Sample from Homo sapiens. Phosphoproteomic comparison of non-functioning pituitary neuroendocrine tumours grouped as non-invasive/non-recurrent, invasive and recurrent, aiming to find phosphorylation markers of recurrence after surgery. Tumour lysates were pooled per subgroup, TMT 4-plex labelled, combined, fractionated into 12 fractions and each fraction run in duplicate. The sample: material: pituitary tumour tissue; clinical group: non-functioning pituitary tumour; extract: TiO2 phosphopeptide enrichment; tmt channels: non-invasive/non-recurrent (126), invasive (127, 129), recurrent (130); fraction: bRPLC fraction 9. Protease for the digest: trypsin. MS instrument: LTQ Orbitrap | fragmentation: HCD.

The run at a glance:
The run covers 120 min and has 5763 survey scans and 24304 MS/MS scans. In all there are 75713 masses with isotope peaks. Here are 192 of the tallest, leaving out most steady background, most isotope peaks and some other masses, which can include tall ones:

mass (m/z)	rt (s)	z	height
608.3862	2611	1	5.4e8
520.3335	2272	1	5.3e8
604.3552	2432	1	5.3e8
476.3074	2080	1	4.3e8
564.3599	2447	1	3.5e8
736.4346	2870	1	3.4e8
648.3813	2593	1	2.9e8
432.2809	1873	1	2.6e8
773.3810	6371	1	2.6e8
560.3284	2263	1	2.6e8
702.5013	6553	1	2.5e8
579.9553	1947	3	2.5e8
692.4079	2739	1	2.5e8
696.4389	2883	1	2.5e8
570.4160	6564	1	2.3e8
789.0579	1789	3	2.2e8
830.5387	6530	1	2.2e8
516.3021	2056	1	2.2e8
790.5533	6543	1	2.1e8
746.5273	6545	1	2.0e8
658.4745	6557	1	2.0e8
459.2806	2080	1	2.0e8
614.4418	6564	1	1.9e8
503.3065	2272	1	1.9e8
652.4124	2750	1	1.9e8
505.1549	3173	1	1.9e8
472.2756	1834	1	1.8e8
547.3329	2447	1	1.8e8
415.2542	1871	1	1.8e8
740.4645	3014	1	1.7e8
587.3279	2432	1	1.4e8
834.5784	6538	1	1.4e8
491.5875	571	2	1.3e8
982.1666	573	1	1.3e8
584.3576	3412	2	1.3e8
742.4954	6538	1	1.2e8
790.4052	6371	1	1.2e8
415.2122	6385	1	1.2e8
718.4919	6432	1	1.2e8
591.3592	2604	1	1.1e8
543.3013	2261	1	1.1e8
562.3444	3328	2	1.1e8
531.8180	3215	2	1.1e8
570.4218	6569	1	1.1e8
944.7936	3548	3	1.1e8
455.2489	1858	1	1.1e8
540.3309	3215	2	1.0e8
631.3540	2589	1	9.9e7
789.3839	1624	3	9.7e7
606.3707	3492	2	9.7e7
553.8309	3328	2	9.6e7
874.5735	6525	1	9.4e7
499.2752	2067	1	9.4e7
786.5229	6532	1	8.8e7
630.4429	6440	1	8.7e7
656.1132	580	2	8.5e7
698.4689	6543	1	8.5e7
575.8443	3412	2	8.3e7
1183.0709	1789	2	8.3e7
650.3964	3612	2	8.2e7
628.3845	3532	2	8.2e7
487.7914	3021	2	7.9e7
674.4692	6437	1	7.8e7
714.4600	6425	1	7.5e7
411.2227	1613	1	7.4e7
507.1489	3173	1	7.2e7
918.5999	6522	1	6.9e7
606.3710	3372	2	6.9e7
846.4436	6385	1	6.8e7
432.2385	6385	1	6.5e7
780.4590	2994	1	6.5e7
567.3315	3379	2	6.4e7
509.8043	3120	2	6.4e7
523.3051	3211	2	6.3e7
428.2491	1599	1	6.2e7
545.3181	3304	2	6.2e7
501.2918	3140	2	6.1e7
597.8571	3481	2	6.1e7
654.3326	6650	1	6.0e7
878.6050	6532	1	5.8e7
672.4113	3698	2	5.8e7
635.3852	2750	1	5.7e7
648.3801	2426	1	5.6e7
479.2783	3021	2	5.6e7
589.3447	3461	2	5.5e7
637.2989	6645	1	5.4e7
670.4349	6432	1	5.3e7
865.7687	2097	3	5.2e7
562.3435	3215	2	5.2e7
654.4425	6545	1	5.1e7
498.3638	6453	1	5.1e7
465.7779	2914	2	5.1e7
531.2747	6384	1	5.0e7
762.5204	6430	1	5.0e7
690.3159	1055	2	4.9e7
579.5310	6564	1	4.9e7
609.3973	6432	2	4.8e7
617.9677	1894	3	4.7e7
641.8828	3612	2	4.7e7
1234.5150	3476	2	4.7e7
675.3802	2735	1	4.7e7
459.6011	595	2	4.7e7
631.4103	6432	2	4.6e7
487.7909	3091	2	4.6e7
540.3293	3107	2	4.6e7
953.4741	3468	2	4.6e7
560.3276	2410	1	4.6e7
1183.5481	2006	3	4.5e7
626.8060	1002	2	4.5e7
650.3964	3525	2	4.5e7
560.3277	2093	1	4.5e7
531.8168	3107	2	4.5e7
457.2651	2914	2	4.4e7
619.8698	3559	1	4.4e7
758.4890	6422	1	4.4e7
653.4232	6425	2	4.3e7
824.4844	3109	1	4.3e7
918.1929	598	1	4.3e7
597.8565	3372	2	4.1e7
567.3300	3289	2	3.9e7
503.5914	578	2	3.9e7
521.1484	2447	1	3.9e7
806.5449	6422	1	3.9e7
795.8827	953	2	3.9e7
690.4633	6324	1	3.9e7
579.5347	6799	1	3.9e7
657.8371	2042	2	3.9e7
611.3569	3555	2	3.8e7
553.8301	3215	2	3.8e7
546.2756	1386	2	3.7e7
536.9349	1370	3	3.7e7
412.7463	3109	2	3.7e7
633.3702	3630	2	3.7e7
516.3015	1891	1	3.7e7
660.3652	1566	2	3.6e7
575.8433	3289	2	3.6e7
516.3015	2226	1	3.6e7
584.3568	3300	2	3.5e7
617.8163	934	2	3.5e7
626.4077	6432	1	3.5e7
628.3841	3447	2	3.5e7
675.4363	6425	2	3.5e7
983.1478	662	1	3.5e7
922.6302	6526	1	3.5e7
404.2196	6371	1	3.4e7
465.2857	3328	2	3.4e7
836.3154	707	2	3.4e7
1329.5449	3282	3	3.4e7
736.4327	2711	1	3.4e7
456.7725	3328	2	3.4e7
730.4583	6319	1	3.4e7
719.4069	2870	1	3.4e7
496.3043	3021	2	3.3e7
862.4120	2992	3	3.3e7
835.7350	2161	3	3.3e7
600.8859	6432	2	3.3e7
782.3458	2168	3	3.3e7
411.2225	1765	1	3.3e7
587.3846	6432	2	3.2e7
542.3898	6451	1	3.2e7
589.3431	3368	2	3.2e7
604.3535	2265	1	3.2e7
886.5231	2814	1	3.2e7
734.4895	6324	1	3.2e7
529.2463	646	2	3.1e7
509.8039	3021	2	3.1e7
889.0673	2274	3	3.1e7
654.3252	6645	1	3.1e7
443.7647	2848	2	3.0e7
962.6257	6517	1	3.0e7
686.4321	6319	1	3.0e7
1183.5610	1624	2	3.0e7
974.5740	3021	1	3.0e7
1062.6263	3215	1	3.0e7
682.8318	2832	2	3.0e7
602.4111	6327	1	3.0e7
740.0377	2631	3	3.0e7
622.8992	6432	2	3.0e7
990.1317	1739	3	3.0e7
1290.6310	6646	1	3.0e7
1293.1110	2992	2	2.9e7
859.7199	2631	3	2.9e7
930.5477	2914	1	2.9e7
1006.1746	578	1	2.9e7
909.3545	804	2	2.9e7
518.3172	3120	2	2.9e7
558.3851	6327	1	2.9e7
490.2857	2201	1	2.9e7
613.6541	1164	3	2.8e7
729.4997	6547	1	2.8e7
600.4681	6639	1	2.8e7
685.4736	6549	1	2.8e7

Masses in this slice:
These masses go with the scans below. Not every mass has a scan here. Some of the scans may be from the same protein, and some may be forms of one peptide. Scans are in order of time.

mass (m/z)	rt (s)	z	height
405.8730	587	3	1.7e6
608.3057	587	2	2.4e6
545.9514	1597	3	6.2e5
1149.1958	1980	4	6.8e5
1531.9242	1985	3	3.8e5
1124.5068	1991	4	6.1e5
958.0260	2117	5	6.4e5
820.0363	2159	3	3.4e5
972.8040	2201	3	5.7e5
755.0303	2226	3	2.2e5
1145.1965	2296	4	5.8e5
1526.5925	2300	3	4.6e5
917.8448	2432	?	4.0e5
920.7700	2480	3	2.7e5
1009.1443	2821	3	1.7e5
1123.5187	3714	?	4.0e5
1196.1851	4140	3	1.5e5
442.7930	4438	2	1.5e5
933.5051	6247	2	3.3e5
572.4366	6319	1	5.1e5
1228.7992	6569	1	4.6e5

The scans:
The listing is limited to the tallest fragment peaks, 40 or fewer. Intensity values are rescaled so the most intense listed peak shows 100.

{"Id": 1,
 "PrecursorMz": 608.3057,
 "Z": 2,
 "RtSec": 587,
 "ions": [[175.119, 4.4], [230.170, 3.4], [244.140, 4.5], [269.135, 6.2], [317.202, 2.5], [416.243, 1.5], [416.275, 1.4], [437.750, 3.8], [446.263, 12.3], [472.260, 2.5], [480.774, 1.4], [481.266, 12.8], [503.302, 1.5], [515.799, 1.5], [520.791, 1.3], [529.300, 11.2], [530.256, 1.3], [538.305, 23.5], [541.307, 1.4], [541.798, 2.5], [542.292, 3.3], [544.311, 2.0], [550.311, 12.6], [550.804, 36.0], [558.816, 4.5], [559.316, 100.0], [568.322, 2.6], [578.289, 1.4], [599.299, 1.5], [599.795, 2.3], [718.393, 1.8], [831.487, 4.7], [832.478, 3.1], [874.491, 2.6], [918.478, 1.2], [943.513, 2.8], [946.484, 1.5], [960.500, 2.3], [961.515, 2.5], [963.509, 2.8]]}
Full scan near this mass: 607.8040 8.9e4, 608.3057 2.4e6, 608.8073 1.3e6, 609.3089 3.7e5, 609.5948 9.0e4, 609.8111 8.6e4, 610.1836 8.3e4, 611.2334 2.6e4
Peak identities: 175.119 -> y(1) +R | 317.202 -> b(1) +[+229.1629]-S | 416.275 -> b(2) +V | 503.302 -> b(3) +S | 718.393 -> b(5) +SQ | 874.491 -> b(6) +R | 437.750 -> b(6)²⁺ | 244.140 -> y(2)-H3PO4 | 943.513 -> b(7)-H3PO4 | 472.260 -> b(7)-H3PO4²⁺ | 559.316 -> p-H3PO4²⁺ | 599.299 -> p-H2O²⁺ | 599.795 -> p-NH3²⁺ | 230.170 -> cleaved tag
Suggested sequence: [+229.1629]-SVSSQRS[+79.9663]R
Conf.: 0.99
From: Bcl-2-associated transcription factor 1 (BCLAF1, Q9NYF8)

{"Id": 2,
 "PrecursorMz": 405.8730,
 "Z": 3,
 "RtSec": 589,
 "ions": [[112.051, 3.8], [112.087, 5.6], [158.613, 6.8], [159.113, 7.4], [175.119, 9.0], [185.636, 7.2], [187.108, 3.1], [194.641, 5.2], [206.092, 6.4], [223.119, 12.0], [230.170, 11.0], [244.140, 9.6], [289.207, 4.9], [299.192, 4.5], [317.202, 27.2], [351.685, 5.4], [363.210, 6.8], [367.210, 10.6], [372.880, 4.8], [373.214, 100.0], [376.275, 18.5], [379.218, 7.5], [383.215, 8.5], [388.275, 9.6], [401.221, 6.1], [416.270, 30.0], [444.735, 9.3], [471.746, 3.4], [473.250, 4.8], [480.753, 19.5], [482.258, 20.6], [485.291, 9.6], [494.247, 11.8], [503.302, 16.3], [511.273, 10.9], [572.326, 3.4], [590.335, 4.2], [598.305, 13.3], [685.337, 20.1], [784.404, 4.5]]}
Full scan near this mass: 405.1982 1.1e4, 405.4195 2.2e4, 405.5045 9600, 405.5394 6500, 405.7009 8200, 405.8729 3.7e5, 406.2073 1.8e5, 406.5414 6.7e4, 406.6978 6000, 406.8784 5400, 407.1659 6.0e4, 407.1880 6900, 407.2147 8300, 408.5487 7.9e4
Same neutral mass as scan 1, at another charge and at about the same time. Recurring here: scan 1's b(1), b(2), b(3) and y(1).
Peak identities: 175.119 -> y(1) +R | 317.202 -> b(1) +[+229.1629]-S | 416.270 -> b(2) +V | 503.302 -> b(3) +S | 590.335 -> b(4) +S | 244.140 -> y(2)-H3PO4 | 351.685 -> y(6)-H3PO4²⁺ | 401.221 -> y(7)-H3PO4²⁺ | 485.291 -> b(3)-H2O | 572.326 -> b(4)-H2O | 289.207 -> a(1) | 388.275 -> a(2) | 373.214 -> p-H3PO4³⁺ | 159.113 -> internal VS-CO | 187.108 -> internal VS | 112.087 -> imm. R-NH3 | 230.170 -> cleaved tag
Suggested sequence: [+229.1629]-SVSSQRS[+79.9663]R
Conf.: 0.98
From: Bcl-2-associated transcription factor 1 (BCLAF1, Q9NYF8)

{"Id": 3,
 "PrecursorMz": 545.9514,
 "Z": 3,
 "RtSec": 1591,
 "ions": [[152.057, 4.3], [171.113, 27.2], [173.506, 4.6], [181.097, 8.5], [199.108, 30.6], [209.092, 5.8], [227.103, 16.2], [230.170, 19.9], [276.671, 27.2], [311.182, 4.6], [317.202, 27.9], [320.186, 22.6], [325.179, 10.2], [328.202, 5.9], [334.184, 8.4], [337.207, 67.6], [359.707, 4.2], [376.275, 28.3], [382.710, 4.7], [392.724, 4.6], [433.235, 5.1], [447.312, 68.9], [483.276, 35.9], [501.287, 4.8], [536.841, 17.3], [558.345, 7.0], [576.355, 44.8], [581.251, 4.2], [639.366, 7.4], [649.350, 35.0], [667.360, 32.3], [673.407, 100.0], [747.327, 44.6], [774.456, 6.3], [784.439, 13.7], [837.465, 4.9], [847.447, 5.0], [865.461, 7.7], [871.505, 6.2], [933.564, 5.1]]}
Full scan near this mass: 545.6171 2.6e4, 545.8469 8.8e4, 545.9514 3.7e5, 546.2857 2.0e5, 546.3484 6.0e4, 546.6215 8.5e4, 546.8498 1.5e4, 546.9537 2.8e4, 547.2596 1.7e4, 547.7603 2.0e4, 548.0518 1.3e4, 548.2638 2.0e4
Peak identities: 376.275 -> y(1) +K[+229.1629] | 447.312 -> y(2) +A | 576.355 -> y(3) +E | 673.407 -> y(4) +P | 337.207 -> y(4)²⁺ | 774.456 -> y(5) +T | 871.505 -> y(6) +P | 317.202 -> b(1) +[+229.1629]-S | 581.251 -> b(3) +PS[+79.9663] | 558.345 -> y(3)-H2O | 328.202 -> y(4)-H2O²⁺ | 483.276 -> b(3)-H3PO4 | 667.360 -> b(5)-H3PO4 | 747.327 -> b(5)-H2O | 865.461 -> b(7)-H3PO4 | 171.113 -> internal PT-CO | 181.097 -> internal PT-H2O | 199.108 -> internal PT | 209.092 -> internal PE-H2O | 227.103 -> internal PE | 230.170 -> cleaved tag
Suggested sequence: [+229.1629]-SPS[+79.9663]PSPTPEAK[+229.1629]
Conf.: 0.80
Alternatives: [+229.1629]-SPSPS[+79.9663]PTPEAK[+229.1629] 0.15
From: SWI/SNF complex subunit SMARCC2 (SMARCC2, Q8TAQ2)

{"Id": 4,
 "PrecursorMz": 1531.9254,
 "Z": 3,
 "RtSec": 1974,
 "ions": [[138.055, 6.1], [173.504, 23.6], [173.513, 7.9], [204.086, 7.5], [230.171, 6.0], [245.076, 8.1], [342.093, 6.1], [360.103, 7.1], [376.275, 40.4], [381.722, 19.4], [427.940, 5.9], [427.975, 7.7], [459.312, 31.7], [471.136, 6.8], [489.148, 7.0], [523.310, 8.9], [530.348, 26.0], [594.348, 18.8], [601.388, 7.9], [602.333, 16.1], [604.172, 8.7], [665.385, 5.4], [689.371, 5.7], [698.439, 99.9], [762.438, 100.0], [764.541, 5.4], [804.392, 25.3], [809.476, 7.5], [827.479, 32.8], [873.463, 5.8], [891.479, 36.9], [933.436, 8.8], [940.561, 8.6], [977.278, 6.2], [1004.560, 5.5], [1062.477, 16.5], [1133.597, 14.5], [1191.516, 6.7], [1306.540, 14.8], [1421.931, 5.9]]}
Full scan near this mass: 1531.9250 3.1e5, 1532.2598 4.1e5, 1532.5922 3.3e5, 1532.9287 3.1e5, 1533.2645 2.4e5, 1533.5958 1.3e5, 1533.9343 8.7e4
Peak identities: 376.275 -> y(1) +K[+229.1629] | 523.310 -> y(2) +M[+15.9949] | 594.348 -> y(3) +A | 665.385 -> y(4) +A | 762.438 -> y(5) +P | 381.722 -> y(5)²⁺ | 891.479 -> y(6) +E | 1004.560 -> y(7) +I | 1133.597 -> y(8) +E | 602.333 -> b(3) +K[+229.1629]ED | 689.371 -> b(4) +S | 804.392 -> b(5) +D | 933.436 -> b(6) +E | 1062.477 -> b(7) +E | 1191.516 -> b(8) +E | 1306.540 -> b(9) +D | 530.348 -> y(3)-CH4SO | 601.388 -> y(4)-CH4SO | 698.439 -> y(5)-CH4SO | 827.479 -> y(6)-CH4SO | 873.463 -> y(6)-H2O | 940.561 -> y(7)-CH4SO | 459.312 -> a(2) | 245.076 -> internal ED | 342.093 -> internal EDD-H2O | 360.103 -> internal EDD | 489.148 -> internal EEDD | 230.171 -> cleaved tag
Suggested sequence: K[+229.1629]EDSDEEEDDDSEEDEEDDEDEDEDEDEIEPAAM[+15.9949]K[+229.1629]
Conf.: 0.90
From: Nucleolin (NCL, P19338)

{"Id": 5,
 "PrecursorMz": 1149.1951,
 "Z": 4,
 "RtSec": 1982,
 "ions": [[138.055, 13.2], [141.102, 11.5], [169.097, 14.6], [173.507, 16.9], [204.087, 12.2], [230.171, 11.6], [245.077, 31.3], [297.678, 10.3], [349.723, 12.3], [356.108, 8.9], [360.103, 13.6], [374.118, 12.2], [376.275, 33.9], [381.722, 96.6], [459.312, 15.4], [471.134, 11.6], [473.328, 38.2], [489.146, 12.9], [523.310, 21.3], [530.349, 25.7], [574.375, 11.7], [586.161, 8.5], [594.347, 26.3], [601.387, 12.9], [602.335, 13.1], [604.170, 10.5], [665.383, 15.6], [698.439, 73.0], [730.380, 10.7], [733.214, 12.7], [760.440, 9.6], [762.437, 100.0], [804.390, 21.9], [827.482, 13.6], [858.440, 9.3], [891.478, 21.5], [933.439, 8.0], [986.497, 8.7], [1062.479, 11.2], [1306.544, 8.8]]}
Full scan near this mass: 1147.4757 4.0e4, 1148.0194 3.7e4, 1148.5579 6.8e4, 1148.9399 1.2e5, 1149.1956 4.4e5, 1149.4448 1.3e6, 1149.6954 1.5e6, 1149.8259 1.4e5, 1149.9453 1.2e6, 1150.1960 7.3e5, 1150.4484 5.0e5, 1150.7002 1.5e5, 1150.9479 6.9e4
Same neutral mass as scan 4, in a different charge state and at about the same time. The peaks in common include scan 4's b(9), y(1), y(2), y(3), y(4), y(5), y(5)²⁺ and y(6).
Peak identities: 376.275 -> y(1) +K[+229.1629] | 523.310 -> y(2) +M[+15.9949] | 594.347 -> y(3) +A | 297.678 -> y(3)²⁺ | 665.383 -> y(4) +A | 762.437 -> y(5) +P | 381.722 -> y(5)²⁺ | 891.478 -> y(6) +E | 602.335 -> b(3) +K[+229.1629]ED | 804.390 -> b(5) +SD | 933.439 -> b(6) +E | 1062.479 -> b(7) +E | 1306.544 -> b(9) +ED | 530.349 -> y(3)-CH4SO | 601.387 -> y(4)-CH4SO | 698.439 -> y(5)-CH4SO | 349.723 -> y(5)-CH4SO²⁺ | 827.482 -> y(6)-CH4SO | 459.312 -> a(2) | 141.102 -> internal PA-CO | 169.097 -> internal PA | 245.077 -> internal ED | 356.108 -> internal DEE-H2O | 360.103 -> internal EDD | 374.118 -> internal DEE | 489.146 -> internal EEDD | 230.171 -> cleaved tag
Suggested sequence: K[+229.1629]EDSDEEEDDDSEEDEEDDEDEDEDEDEIEPAAM[+15.9949]K[+229.1629]
Conf.: 0.85
Alternatives: anything else 0.15
From: Nucleolin (NCL, P19338)

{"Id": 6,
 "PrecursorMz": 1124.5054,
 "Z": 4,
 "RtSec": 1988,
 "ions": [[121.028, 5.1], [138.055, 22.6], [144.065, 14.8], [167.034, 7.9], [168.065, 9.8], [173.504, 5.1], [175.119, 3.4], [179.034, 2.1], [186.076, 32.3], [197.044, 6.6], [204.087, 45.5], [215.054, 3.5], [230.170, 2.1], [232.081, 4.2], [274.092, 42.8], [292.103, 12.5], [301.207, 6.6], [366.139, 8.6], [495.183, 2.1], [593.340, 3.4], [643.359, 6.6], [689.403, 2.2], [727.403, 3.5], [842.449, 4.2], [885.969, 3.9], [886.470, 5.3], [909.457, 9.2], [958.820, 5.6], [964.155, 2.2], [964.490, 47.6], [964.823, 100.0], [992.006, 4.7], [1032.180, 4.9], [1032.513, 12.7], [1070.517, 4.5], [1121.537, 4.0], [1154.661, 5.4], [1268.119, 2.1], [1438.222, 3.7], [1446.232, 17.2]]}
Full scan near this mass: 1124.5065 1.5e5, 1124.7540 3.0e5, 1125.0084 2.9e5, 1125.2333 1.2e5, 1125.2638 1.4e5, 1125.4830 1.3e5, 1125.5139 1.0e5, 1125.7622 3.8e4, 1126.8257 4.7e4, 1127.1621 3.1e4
Peak identities: no ion series assigned
Suggested sequence: no peptide assigned

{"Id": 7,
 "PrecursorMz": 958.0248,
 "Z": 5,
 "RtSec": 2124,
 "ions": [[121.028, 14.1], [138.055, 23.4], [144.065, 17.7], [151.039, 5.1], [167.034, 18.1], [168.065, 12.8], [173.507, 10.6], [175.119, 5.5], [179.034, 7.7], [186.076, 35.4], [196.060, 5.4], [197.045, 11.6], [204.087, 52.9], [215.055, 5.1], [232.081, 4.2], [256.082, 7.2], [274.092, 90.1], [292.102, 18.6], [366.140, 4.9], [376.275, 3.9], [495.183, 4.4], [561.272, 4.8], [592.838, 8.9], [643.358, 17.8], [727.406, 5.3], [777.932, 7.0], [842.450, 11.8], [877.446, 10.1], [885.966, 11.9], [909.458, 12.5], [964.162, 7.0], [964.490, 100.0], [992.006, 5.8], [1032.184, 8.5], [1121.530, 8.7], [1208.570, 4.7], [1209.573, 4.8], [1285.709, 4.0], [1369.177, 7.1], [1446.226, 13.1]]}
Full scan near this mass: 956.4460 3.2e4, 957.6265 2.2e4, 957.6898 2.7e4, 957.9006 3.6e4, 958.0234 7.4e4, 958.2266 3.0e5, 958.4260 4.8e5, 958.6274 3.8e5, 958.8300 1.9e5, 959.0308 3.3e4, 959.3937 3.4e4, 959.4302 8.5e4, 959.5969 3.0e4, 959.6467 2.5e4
Peak identities: no ion series assigned
Suggested sequence: none found

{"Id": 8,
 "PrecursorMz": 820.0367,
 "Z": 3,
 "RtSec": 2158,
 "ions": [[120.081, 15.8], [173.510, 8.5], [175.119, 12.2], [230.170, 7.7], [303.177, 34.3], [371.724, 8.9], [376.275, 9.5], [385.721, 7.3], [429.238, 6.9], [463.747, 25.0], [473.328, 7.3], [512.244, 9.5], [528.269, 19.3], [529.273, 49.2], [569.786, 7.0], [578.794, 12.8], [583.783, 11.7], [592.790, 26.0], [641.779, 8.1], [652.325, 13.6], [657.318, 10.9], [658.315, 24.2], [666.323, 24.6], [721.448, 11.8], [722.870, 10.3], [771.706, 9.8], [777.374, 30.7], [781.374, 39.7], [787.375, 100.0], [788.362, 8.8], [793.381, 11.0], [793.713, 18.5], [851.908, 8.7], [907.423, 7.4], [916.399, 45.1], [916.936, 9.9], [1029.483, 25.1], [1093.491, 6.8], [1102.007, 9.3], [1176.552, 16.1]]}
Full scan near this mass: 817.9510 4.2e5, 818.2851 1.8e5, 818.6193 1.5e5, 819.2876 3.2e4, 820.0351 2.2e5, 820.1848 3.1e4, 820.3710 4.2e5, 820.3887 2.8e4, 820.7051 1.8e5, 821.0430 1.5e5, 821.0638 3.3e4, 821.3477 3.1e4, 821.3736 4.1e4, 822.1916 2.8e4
Peak identities: 175.119 -> y(1) +R | 303.177 -> y(2) +Q | 529.273 -> y(4) +PE | 658.315 -> y(5) +E | 916.399 -> y(7) +EE | 1029.483 -> y(8) +L | 1176.552 -> y(9) +F | 385.721 -> b(5)²⁺ | 429.238 -> b(6)²⁺ +S | 641.779 -> b(9)²⁺ +S[+79.9663]EE | 512.244 -> y(4)-NH3 | 463.747 -> b(7)-H3PO4²⁺ | 528.269 -> b(8)-H3PO4²⁺ | 592.790 -> b(9)-H3PO4²⁺ | 666.323 -> b(10)-H3PO4²⁺ | 722.870 -> b(11)-H3PO4²⁺ | 851.908 -> b(13)-H3PO4²⁺ | 787.375 -> p-H3PO4³⁺ | 120.081 -> imm. F | 230.170 -> cleaved tag
Suggested sequence: [+229.1629]-ARPSESS[+79.9663]EEFLEEEPEQR
Conf.: 0.95
Alternatives: [+229.1629]-ARPSES[+79.9663]SEEFLEEEPEQR 0.05
From: Soluble lamin-associated protein of 75 kDa (FAM169A, Q9Y6X4)

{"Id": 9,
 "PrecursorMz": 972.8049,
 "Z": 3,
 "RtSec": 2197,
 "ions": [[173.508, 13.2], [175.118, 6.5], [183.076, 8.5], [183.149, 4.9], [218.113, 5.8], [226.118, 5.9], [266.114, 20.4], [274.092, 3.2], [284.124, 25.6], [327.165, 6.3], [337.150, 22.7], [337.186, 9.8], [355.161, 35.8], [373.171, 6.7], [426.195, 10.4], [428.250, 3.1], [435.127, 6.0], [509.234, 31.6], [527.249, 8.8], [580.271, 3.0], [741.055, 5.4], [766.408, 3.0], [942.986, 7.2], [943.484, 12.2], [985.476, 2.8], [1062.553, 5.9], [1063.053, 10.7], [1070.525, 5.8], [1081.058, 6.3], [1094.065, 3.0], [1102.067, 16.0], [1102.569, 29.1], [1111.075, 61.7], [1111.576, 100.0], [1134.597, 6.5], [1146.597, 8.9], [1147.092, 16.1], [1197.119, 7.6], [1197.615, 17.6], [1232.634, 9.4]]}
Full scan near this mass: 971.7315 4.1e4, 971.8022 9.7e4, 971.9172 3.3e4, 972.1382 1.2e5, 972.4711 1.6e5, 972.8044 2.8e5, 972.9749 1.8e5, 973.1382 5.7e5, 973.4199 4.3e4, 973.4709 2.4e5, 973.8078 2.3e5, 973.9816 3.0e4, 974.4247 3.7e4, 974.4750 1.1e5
Peak identities: 175.118 -> y(1) +R | 942.986 -> y(19)²⁺ | 1062.553 -> y(22)²⁺ +PAA | 1111.075 -> y(23)²⁺ +P | 1146.597 -> y(24)²⁺ +A | 1197.119 -> y(25)²⁺ +T | 1232.634 -> y(26)²⁺ +A | 1134.597 -> y(10)-NH3 | 1102.067 -> y(23)-H2O²⁺ | 183.076 -> b(2)-H3PO4 | 284.124 -> b(3)-H3PO4 | 355.161 -> b(4)-H3PO4 | 435.127 -> b(4)-H2O | 426.195 -> b(5)-H3PO4 | 527.249 -> b(6)-H3PO4 | 226.118 -> internal PAG | 337.186 -> internal APPA | 943.484 -> y(19)²⁺ iso1 | 1063.053 -> y(22)²⁺ iso1 | 1102.569 -> y(23)-H2O²⁺ iso1 | 1111.576 -> y(23)²⁺ iso1 | 1147.092 -> y(24)²⁺ iso1 | 1197.615 -> y(25)²⁺ iso1
Suggested sequence: [+42.0106]-S[+79.9663]ATAATAPPAAPAGEGGPPAPPPNLTSNRR
Conf.: 0.75
Alternatives: [+42.0106]-SAT[+79.9663]AATAPPAAPAGEGGPPAPPPNLTSNRR 0.15
From: Vesicle-associated membrane protein 2 (VAMP2, P63027)

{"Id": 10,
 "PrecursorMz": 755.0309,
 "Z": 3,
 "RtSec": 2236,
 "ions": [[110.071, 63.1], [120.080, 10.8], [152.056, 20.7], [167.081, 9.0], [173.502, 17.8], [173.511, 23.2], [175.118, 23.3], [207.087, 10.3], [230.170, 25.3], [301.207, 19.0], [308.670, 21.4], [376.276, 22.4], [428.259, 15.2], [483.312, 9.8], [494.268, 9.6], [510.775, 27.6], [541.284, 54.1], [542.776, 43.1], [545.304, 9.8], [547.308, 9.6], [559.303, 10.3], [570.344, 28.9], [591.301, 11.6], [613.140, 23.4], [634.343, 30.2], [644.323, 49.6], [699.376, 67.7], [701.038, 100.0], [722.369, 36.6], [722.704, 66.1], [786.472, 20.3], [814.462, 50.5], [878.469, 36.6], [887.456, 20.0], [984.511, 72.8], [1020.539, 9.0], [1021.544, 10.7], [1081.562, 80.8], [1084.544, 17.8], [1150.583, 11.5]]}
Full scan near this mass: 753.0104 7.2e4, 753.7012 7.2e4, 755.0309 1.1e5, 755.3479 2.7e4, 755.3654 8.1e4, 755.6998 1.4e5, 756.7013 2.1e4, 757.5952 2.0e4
Peak identities: 175.118 -> y(1) +R | 428.259 -> y(4) +PGV | 699.376 -> y(7) +PSS | 887.456 -> y(9) +ST | 984.511 -> y(10) +P | 1081.562 -> y(11) +P | 541.284 -> y(11)²⁺ | 301.207 -> b(1) +[+229.1629]-A | 547.308 -> b(3) +M[+15.9949]V | 634.343 -> b(4) +S | 878.469 -> b(6) +PF | 1150.583 -> y(12)-H3PO4 | 644.323 -> y(13)-H3PO4²⁺ | 483.312 -> b(3)-CH4SO | 570.344 -> b(4)-CH4SO | 814.462 -> b(6)-CH4SO | 1084.544 -> b(8)-H3PO4 | 542.776 -> b(8)-H3PO4²⁺ | 591.301 -> b(9)-H3PO4²⁺ | 722.369 -> p-H3PO4³⁺ | 110.071 -> imm. H | 120.080 -> imm. F | 230.170 -> cleaved tag | 722.704 -> p-H3PO4³⁺ iso1
Suggested sequence: [+229.1629]-AM[+15.9949]VSPFHS[+79.9663]PPSTPSSPGVR
Conf.: 0.99
From: CapZ-interacting protein (RCSD1, Q6JBY9)

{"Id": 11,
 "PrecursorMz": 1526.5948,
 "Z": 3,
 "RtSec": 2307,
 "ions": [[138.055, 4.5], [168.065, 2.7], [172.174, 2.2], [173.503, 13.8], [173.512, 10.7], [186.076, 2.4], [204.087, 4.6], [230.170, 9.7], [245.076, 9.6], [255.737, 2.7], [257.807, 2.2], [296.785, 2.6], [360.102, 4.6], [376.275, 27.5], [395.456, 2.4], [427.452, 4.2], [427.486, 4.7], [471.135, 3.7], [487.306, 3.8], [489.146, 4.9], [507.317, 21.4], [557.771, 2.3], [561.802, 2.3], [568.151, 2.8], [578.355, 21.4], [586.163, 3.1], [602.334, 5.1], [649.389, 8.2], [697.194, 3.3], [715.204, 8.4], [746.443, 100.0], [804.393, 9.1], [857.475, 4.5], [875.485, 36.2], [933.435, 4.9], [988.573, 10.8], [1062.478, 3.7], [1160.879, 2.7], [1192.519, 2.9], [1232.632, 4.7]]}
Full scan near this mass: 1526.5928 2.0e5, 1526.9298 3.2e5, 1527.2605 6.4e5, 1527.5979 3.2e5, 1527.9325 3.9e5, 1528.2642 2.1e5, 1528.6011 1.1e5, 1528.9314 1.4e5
Relative to scan 5, this peptide measures about 15.99 Da lighter. The peaks in common include scan 5's b(3), b(5), b(6), b(7) and y(1). Shifted by that mass: that scan's y(2) to 507.317, y(3) to 578.355, y(4) to 649.389, y(5) to 746.443, y(6) to 875.485.
Peak identities: 376.275 -> y(1) +K[+229.1629] | 507.317 -> y(2) +M | 578.355 -> y(3) +A | 649.389 -> y(4) +A | 746.443 -> y(5) +P | 875.485 -> y(6) +E | 988.573 -> y(7) +I | 1232.632 -> y(9) +DE | 487.306 -> b(2) +K[+229.1629]E | 602.334 -> b(3) +D | 804.393 -> b(5) +SD | 933.435 -> b(6) +E | 1062.478 -> b(7) +E | 857.475 -> y(6)-H2O | 245.076 -> internal ED | 360.102 -> internal EDD | 489.146 -> internal EEDD | 230.170 -> cleaved tag
Suggested sequence: K[+229.1629]EDSDEEEDDDSEEDEEDDEDEDEDEDEIEPAAMK[+229.1629]
Conf.: 0.85
Alternatives: [+229.1629]-KEDSDEEEDDDSEEDEEDDEDEDEDEDEIEPAAMK[+229.1629] 0.05
From: Nucleolin (NCL, P19338)

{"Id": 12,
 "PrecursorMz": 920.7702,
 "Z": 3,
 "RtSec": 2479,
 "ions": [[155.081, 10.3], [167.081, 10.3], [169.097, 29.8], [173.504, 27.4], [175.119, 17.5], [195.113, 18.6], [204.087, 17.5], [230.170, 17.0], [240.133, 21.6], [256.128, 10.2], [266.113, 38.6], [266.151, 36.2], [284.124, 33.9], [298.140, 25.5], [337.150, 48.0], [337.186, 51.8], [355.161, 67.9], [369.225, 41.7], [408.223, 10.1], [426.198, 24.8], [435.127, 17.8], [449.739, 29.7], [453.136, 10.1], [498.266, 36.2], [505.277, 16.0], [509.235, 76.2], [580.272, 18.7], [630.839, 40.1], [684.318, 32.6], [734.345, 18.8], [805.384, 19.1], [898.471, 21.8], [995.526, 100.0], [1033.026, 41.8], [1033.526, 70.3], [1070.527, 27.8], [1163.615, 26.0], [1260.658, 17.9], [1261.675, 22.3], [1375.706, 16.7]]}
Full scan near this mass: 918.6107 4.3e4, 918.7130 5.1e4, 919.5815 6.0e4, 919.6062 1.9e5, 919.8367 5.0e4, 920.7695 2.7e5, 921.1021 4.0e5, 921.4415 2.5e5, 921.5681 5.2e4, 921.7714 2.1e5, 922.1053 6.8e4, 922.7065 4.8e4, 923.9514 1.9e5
Peak identities: 175.119 -> y(1) +R | 898.471 -> y(8) | 449.739 -> y(8)²⁺ | 995.526 -> y(9) +P | 498.266 -> y(9)²⁺ | 1163.615 -> y(11) +PA | 1260.658 -> y(12) +P | 630.839 -> y(12)²⁺ | 1033.026 -> y(22)²⁺ | 453.136 -> b(4) | 284.124 -> b(3)-H3PO4 | 355.161 -> b(4)-H3PO4 | 435.127 -> b(4)-H2O | 426.198 -> b(5)-H3PO4 | 240.133 -> internal PAA | 266.151 -> internal APP | 337.186 -> internal APPA | 408.223 -> internal PAAPA | 505.277 -> internal PPAAPA | 1033.526 -> y(22)²⁺ iso1
Suggested sequence: [+42.0106]-S[+79.9663]ATAATAPPAAPAGEGGPPAPPPNLTSNR
Conf.: 0.65
Alternatives: [+42.0106]-SAT[+79.9663]AATAPPAAPAGEGGPPAPPPNLTSNR 0.25
From: Vesicle-associated membrane protein 2 (VAMP2, P63027)

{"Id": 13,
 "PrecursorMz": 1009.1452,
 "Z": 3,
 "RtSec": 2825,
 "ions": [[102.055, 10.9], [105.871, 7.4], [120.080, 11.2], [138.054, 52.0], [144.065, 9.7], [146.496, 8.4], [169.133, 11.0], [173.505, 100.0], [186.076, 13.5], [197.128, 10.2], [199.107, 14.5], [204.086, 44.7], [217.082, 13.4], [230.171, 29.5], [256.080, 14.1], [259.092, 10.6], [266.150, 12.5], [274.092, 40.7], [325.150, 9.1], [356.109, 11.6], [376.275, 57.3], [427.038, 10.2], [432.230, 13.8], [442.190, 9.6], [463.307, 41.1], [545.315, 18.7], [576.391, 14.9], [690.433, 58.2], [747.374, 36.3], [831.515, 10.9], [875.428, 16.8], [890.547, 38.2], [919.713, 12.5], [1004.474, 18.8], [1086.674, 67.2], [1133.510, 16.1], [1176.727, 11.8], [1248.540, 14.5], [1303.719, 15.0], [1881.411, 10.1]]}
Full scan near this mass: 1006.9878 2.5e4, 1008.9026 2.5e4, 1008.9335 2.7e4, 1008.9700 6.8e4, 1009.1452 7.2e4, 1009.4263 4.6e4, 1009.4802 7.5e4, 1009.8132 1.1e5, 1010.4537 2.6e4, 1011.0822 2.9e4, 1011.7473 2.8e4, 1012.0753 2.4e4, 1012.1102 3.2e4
Peak identities: 376.275 -> y(1) +K[+229.1629] | 463.307 -> y(2) +S | 576.391 -> y(3) +L | 690.433 -> y(4) +N | 890.547 -> y(6) +SI | 1086.674 -> y(8) +PV | 1303.719 -> y(10) +GC[+57.0215] | 432.230 -> b(2) +[+229.1629]-SD | 545.315 -> b(3) +I | 747.374 -> b(5) +SD | 875.428 -> b(6) +Q | 1004.474 -> b(7) +E | 1133.510 -> b(8) +E | 1248.540 -> b(9) +D | 169.133 -> internal PV-CO | 197.128 -> internal PV | 217.082 -> internal ES | 259.092 -> internal EE | 102.055 -> imm. E | 230.171 -> cleaved tag
Suggested sequence: [+229.1629]-SDISDQEEDEESEGC[+57.0215]PVSINLSK[+229.1629]
Conf.: 0.99
From: Pericentriolar material 1 protein (PCM1, Q15154)

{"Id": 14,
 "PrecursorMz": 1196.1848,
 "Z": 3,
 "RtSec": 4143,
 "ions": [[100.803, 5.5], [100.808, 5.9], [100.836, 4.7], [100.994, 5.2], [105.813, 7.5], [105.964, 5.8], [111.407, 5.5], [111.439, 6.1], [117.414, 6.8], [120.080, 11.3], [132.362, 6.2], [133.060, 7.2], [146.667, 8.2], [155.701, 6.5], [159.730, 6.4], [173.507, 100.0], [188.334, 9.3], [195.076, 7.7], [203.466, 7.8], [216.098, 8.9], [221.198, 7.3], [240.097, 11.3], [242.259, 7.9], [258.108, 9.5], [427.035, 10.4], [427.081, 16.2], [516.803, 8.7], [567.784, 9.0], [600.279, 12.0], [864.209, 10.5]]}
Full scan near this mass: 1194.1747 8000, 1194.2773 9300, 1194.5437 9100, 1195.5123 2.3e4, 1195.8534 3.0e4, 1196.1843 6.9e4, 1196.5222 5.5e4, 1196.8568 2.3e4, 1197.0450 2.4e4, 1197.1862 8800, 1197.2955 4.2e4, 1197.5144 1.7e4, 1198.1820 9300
Peak identities: no ion series assigned
Suggested sequence: unknown

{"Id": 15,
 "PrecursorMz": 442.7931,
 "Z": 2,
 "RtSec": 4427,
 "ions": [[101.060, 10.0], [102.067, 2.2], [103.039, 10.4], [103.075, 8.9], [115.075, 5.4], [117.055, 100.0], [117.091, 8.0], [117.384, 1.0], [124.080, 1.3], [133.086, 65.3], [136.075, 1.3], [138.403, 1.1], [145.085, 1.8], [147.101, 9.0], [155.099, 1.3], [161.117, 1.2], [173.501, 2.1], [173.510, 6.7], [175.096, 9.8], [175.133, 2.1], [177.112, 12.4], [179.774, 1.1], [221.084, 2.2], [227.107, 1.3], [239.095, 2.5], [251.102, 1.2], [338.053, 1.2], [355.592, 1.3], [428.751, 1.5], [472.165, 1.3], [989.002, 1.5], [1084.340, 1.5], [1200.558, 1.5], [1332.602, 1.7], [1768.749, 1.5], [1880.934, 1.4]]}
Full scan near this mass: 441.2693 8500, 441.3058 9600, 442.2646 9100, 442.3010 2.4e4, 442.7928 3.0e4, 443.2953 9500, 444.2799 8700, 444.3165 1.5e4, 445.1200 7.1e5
Peak identities: no ion series assigned
Suggested sequence: no reliable match

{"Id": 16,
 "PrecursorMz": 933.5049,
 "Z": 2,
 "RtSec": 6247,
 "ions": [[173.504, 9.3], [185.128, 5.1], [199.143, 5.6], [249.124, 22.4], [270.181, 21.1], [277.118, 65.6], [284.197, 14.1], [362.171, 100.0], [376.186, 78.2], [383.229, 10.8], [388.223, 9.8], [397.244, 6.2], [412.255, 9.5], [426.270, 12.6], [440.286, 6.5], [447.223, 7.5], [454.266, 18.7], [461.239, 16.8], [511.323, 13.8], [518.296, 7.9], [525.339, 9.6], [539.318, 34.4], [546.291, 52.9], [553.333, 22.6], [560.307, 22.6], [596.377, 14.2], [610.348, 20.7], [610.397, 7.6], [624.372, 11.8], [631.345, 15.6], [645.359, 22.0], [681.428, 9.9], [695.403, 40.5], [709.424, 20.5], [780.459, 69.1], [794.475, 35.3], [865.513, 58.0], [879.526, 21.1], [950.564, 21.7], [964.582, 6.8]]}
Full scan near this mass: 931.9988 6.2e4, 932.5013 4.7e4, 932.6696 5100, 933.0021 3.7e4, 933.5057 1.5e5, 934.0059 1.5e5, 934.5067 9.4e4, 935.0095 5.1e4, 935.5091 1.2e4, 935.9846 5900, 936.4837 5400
Peak identities: 546.291 -> y(4) | 454.266 -> b(2) +[+229.1629]-HS | 695.403 -> b(4) +LQ | 794.475 -> b(5) +V | 865.513 -> b(6) +A | 426.270 -> a(2) | 412.255 -> internal LQVA
Suggested sequence: [+229.1629]-HSLQVAQQQAEELR
Conf.: 0.50
Alternatives: anything else 0.50
From: Rootletin (CROCC, Q5TZA2), if the peptide is right

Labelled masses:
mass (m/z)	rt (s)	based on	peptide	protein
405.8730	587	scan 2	[+229.1629]-SVSSQRS[+79.9663]R	BCLAF1
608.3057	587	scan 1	[+229.1629]-SVSSQRS[+79.9663]R	BCLAF1
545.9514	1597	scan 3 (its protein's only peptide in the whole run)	[+229.1629]-SPS[+79.9663]PSPTPEAK[+229.1629] (site uncertain)	SMARCC2 (rests on one peptide)
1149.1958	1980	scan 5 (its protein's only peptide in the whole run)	K[+229.1629]EDSDEEEDDDSEEDEEDDEDEDEDEDEIEPAAM[+15.9949]K[+229.1629]	NCL (rests on one peptide)
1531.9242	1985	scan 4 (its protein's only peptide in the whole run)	K[+229.1629]EDSDEEEDDDSEEDEEDDEDEDEDEDEIEPAAM[+15.9949]K[+229.1629]	NCL (rests on one peptide)
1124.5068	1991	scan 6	unlabelled	-
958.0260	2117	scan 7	unlabelled	-
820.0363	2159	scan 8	[+229.1629]-ARPSESS[+79.9663]EEFLEEEPEQR (site uncertain)	FAM169A
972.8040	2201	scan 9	[+42.0106]-S[+79.9663]ATAATAPPAAPAGEGGPPAPPPNLTSNRR (site uncertain)	VAMP2
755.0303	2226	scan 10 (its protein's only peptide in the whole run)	[+229.1629]-AM[+15.9949]VSPFHS[+79.9663]PPSTPSSPGVR	RCSD1 (rests on one peptide)
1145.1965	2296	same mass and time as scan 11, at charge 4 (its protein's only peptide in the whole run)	K[+229.1629]EDSDEEEDDDSEEDEEDDEDEDEDEDEIEPAAMK[+229.1629] (site uncertain)	NCL (rests on one peptide)
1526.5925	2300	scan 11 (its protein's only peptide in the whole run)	K[+229.1629]EDSDEEEDDDSEEDEEDDEDEDEDEDEIEPAAMK[+229.1629] (site uncertain)	NCL (rests on one peptide)
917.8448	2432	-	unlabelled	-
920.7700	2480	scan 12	[+42.0106]-S[+79.9663]ATAATAPPAAPAGEGGPPAPPPNLTSNR (site uncertain)	VAMP2
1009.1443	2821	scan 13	[+229.1629]-SDISDQEEDEESEGC[+57.0215]PVSINLSK[+229.1629]	PCM1
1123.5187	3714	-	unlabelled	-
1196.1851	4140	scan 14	unlabelled	-
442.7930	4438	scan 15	unlabelled	-
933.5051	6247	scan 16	[+229.1629]-HSLQVAQQQAEELR (uncertain)	CROCC, if the peptide is right
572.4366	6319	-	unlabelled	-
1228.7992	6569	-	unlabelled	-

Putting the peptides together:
- Scans 9 and 12: 2 peptides of Vesicle-associated membrane protein 2 (VAMP2, P63027). These scans cover residues 2-31 of its 116 residues.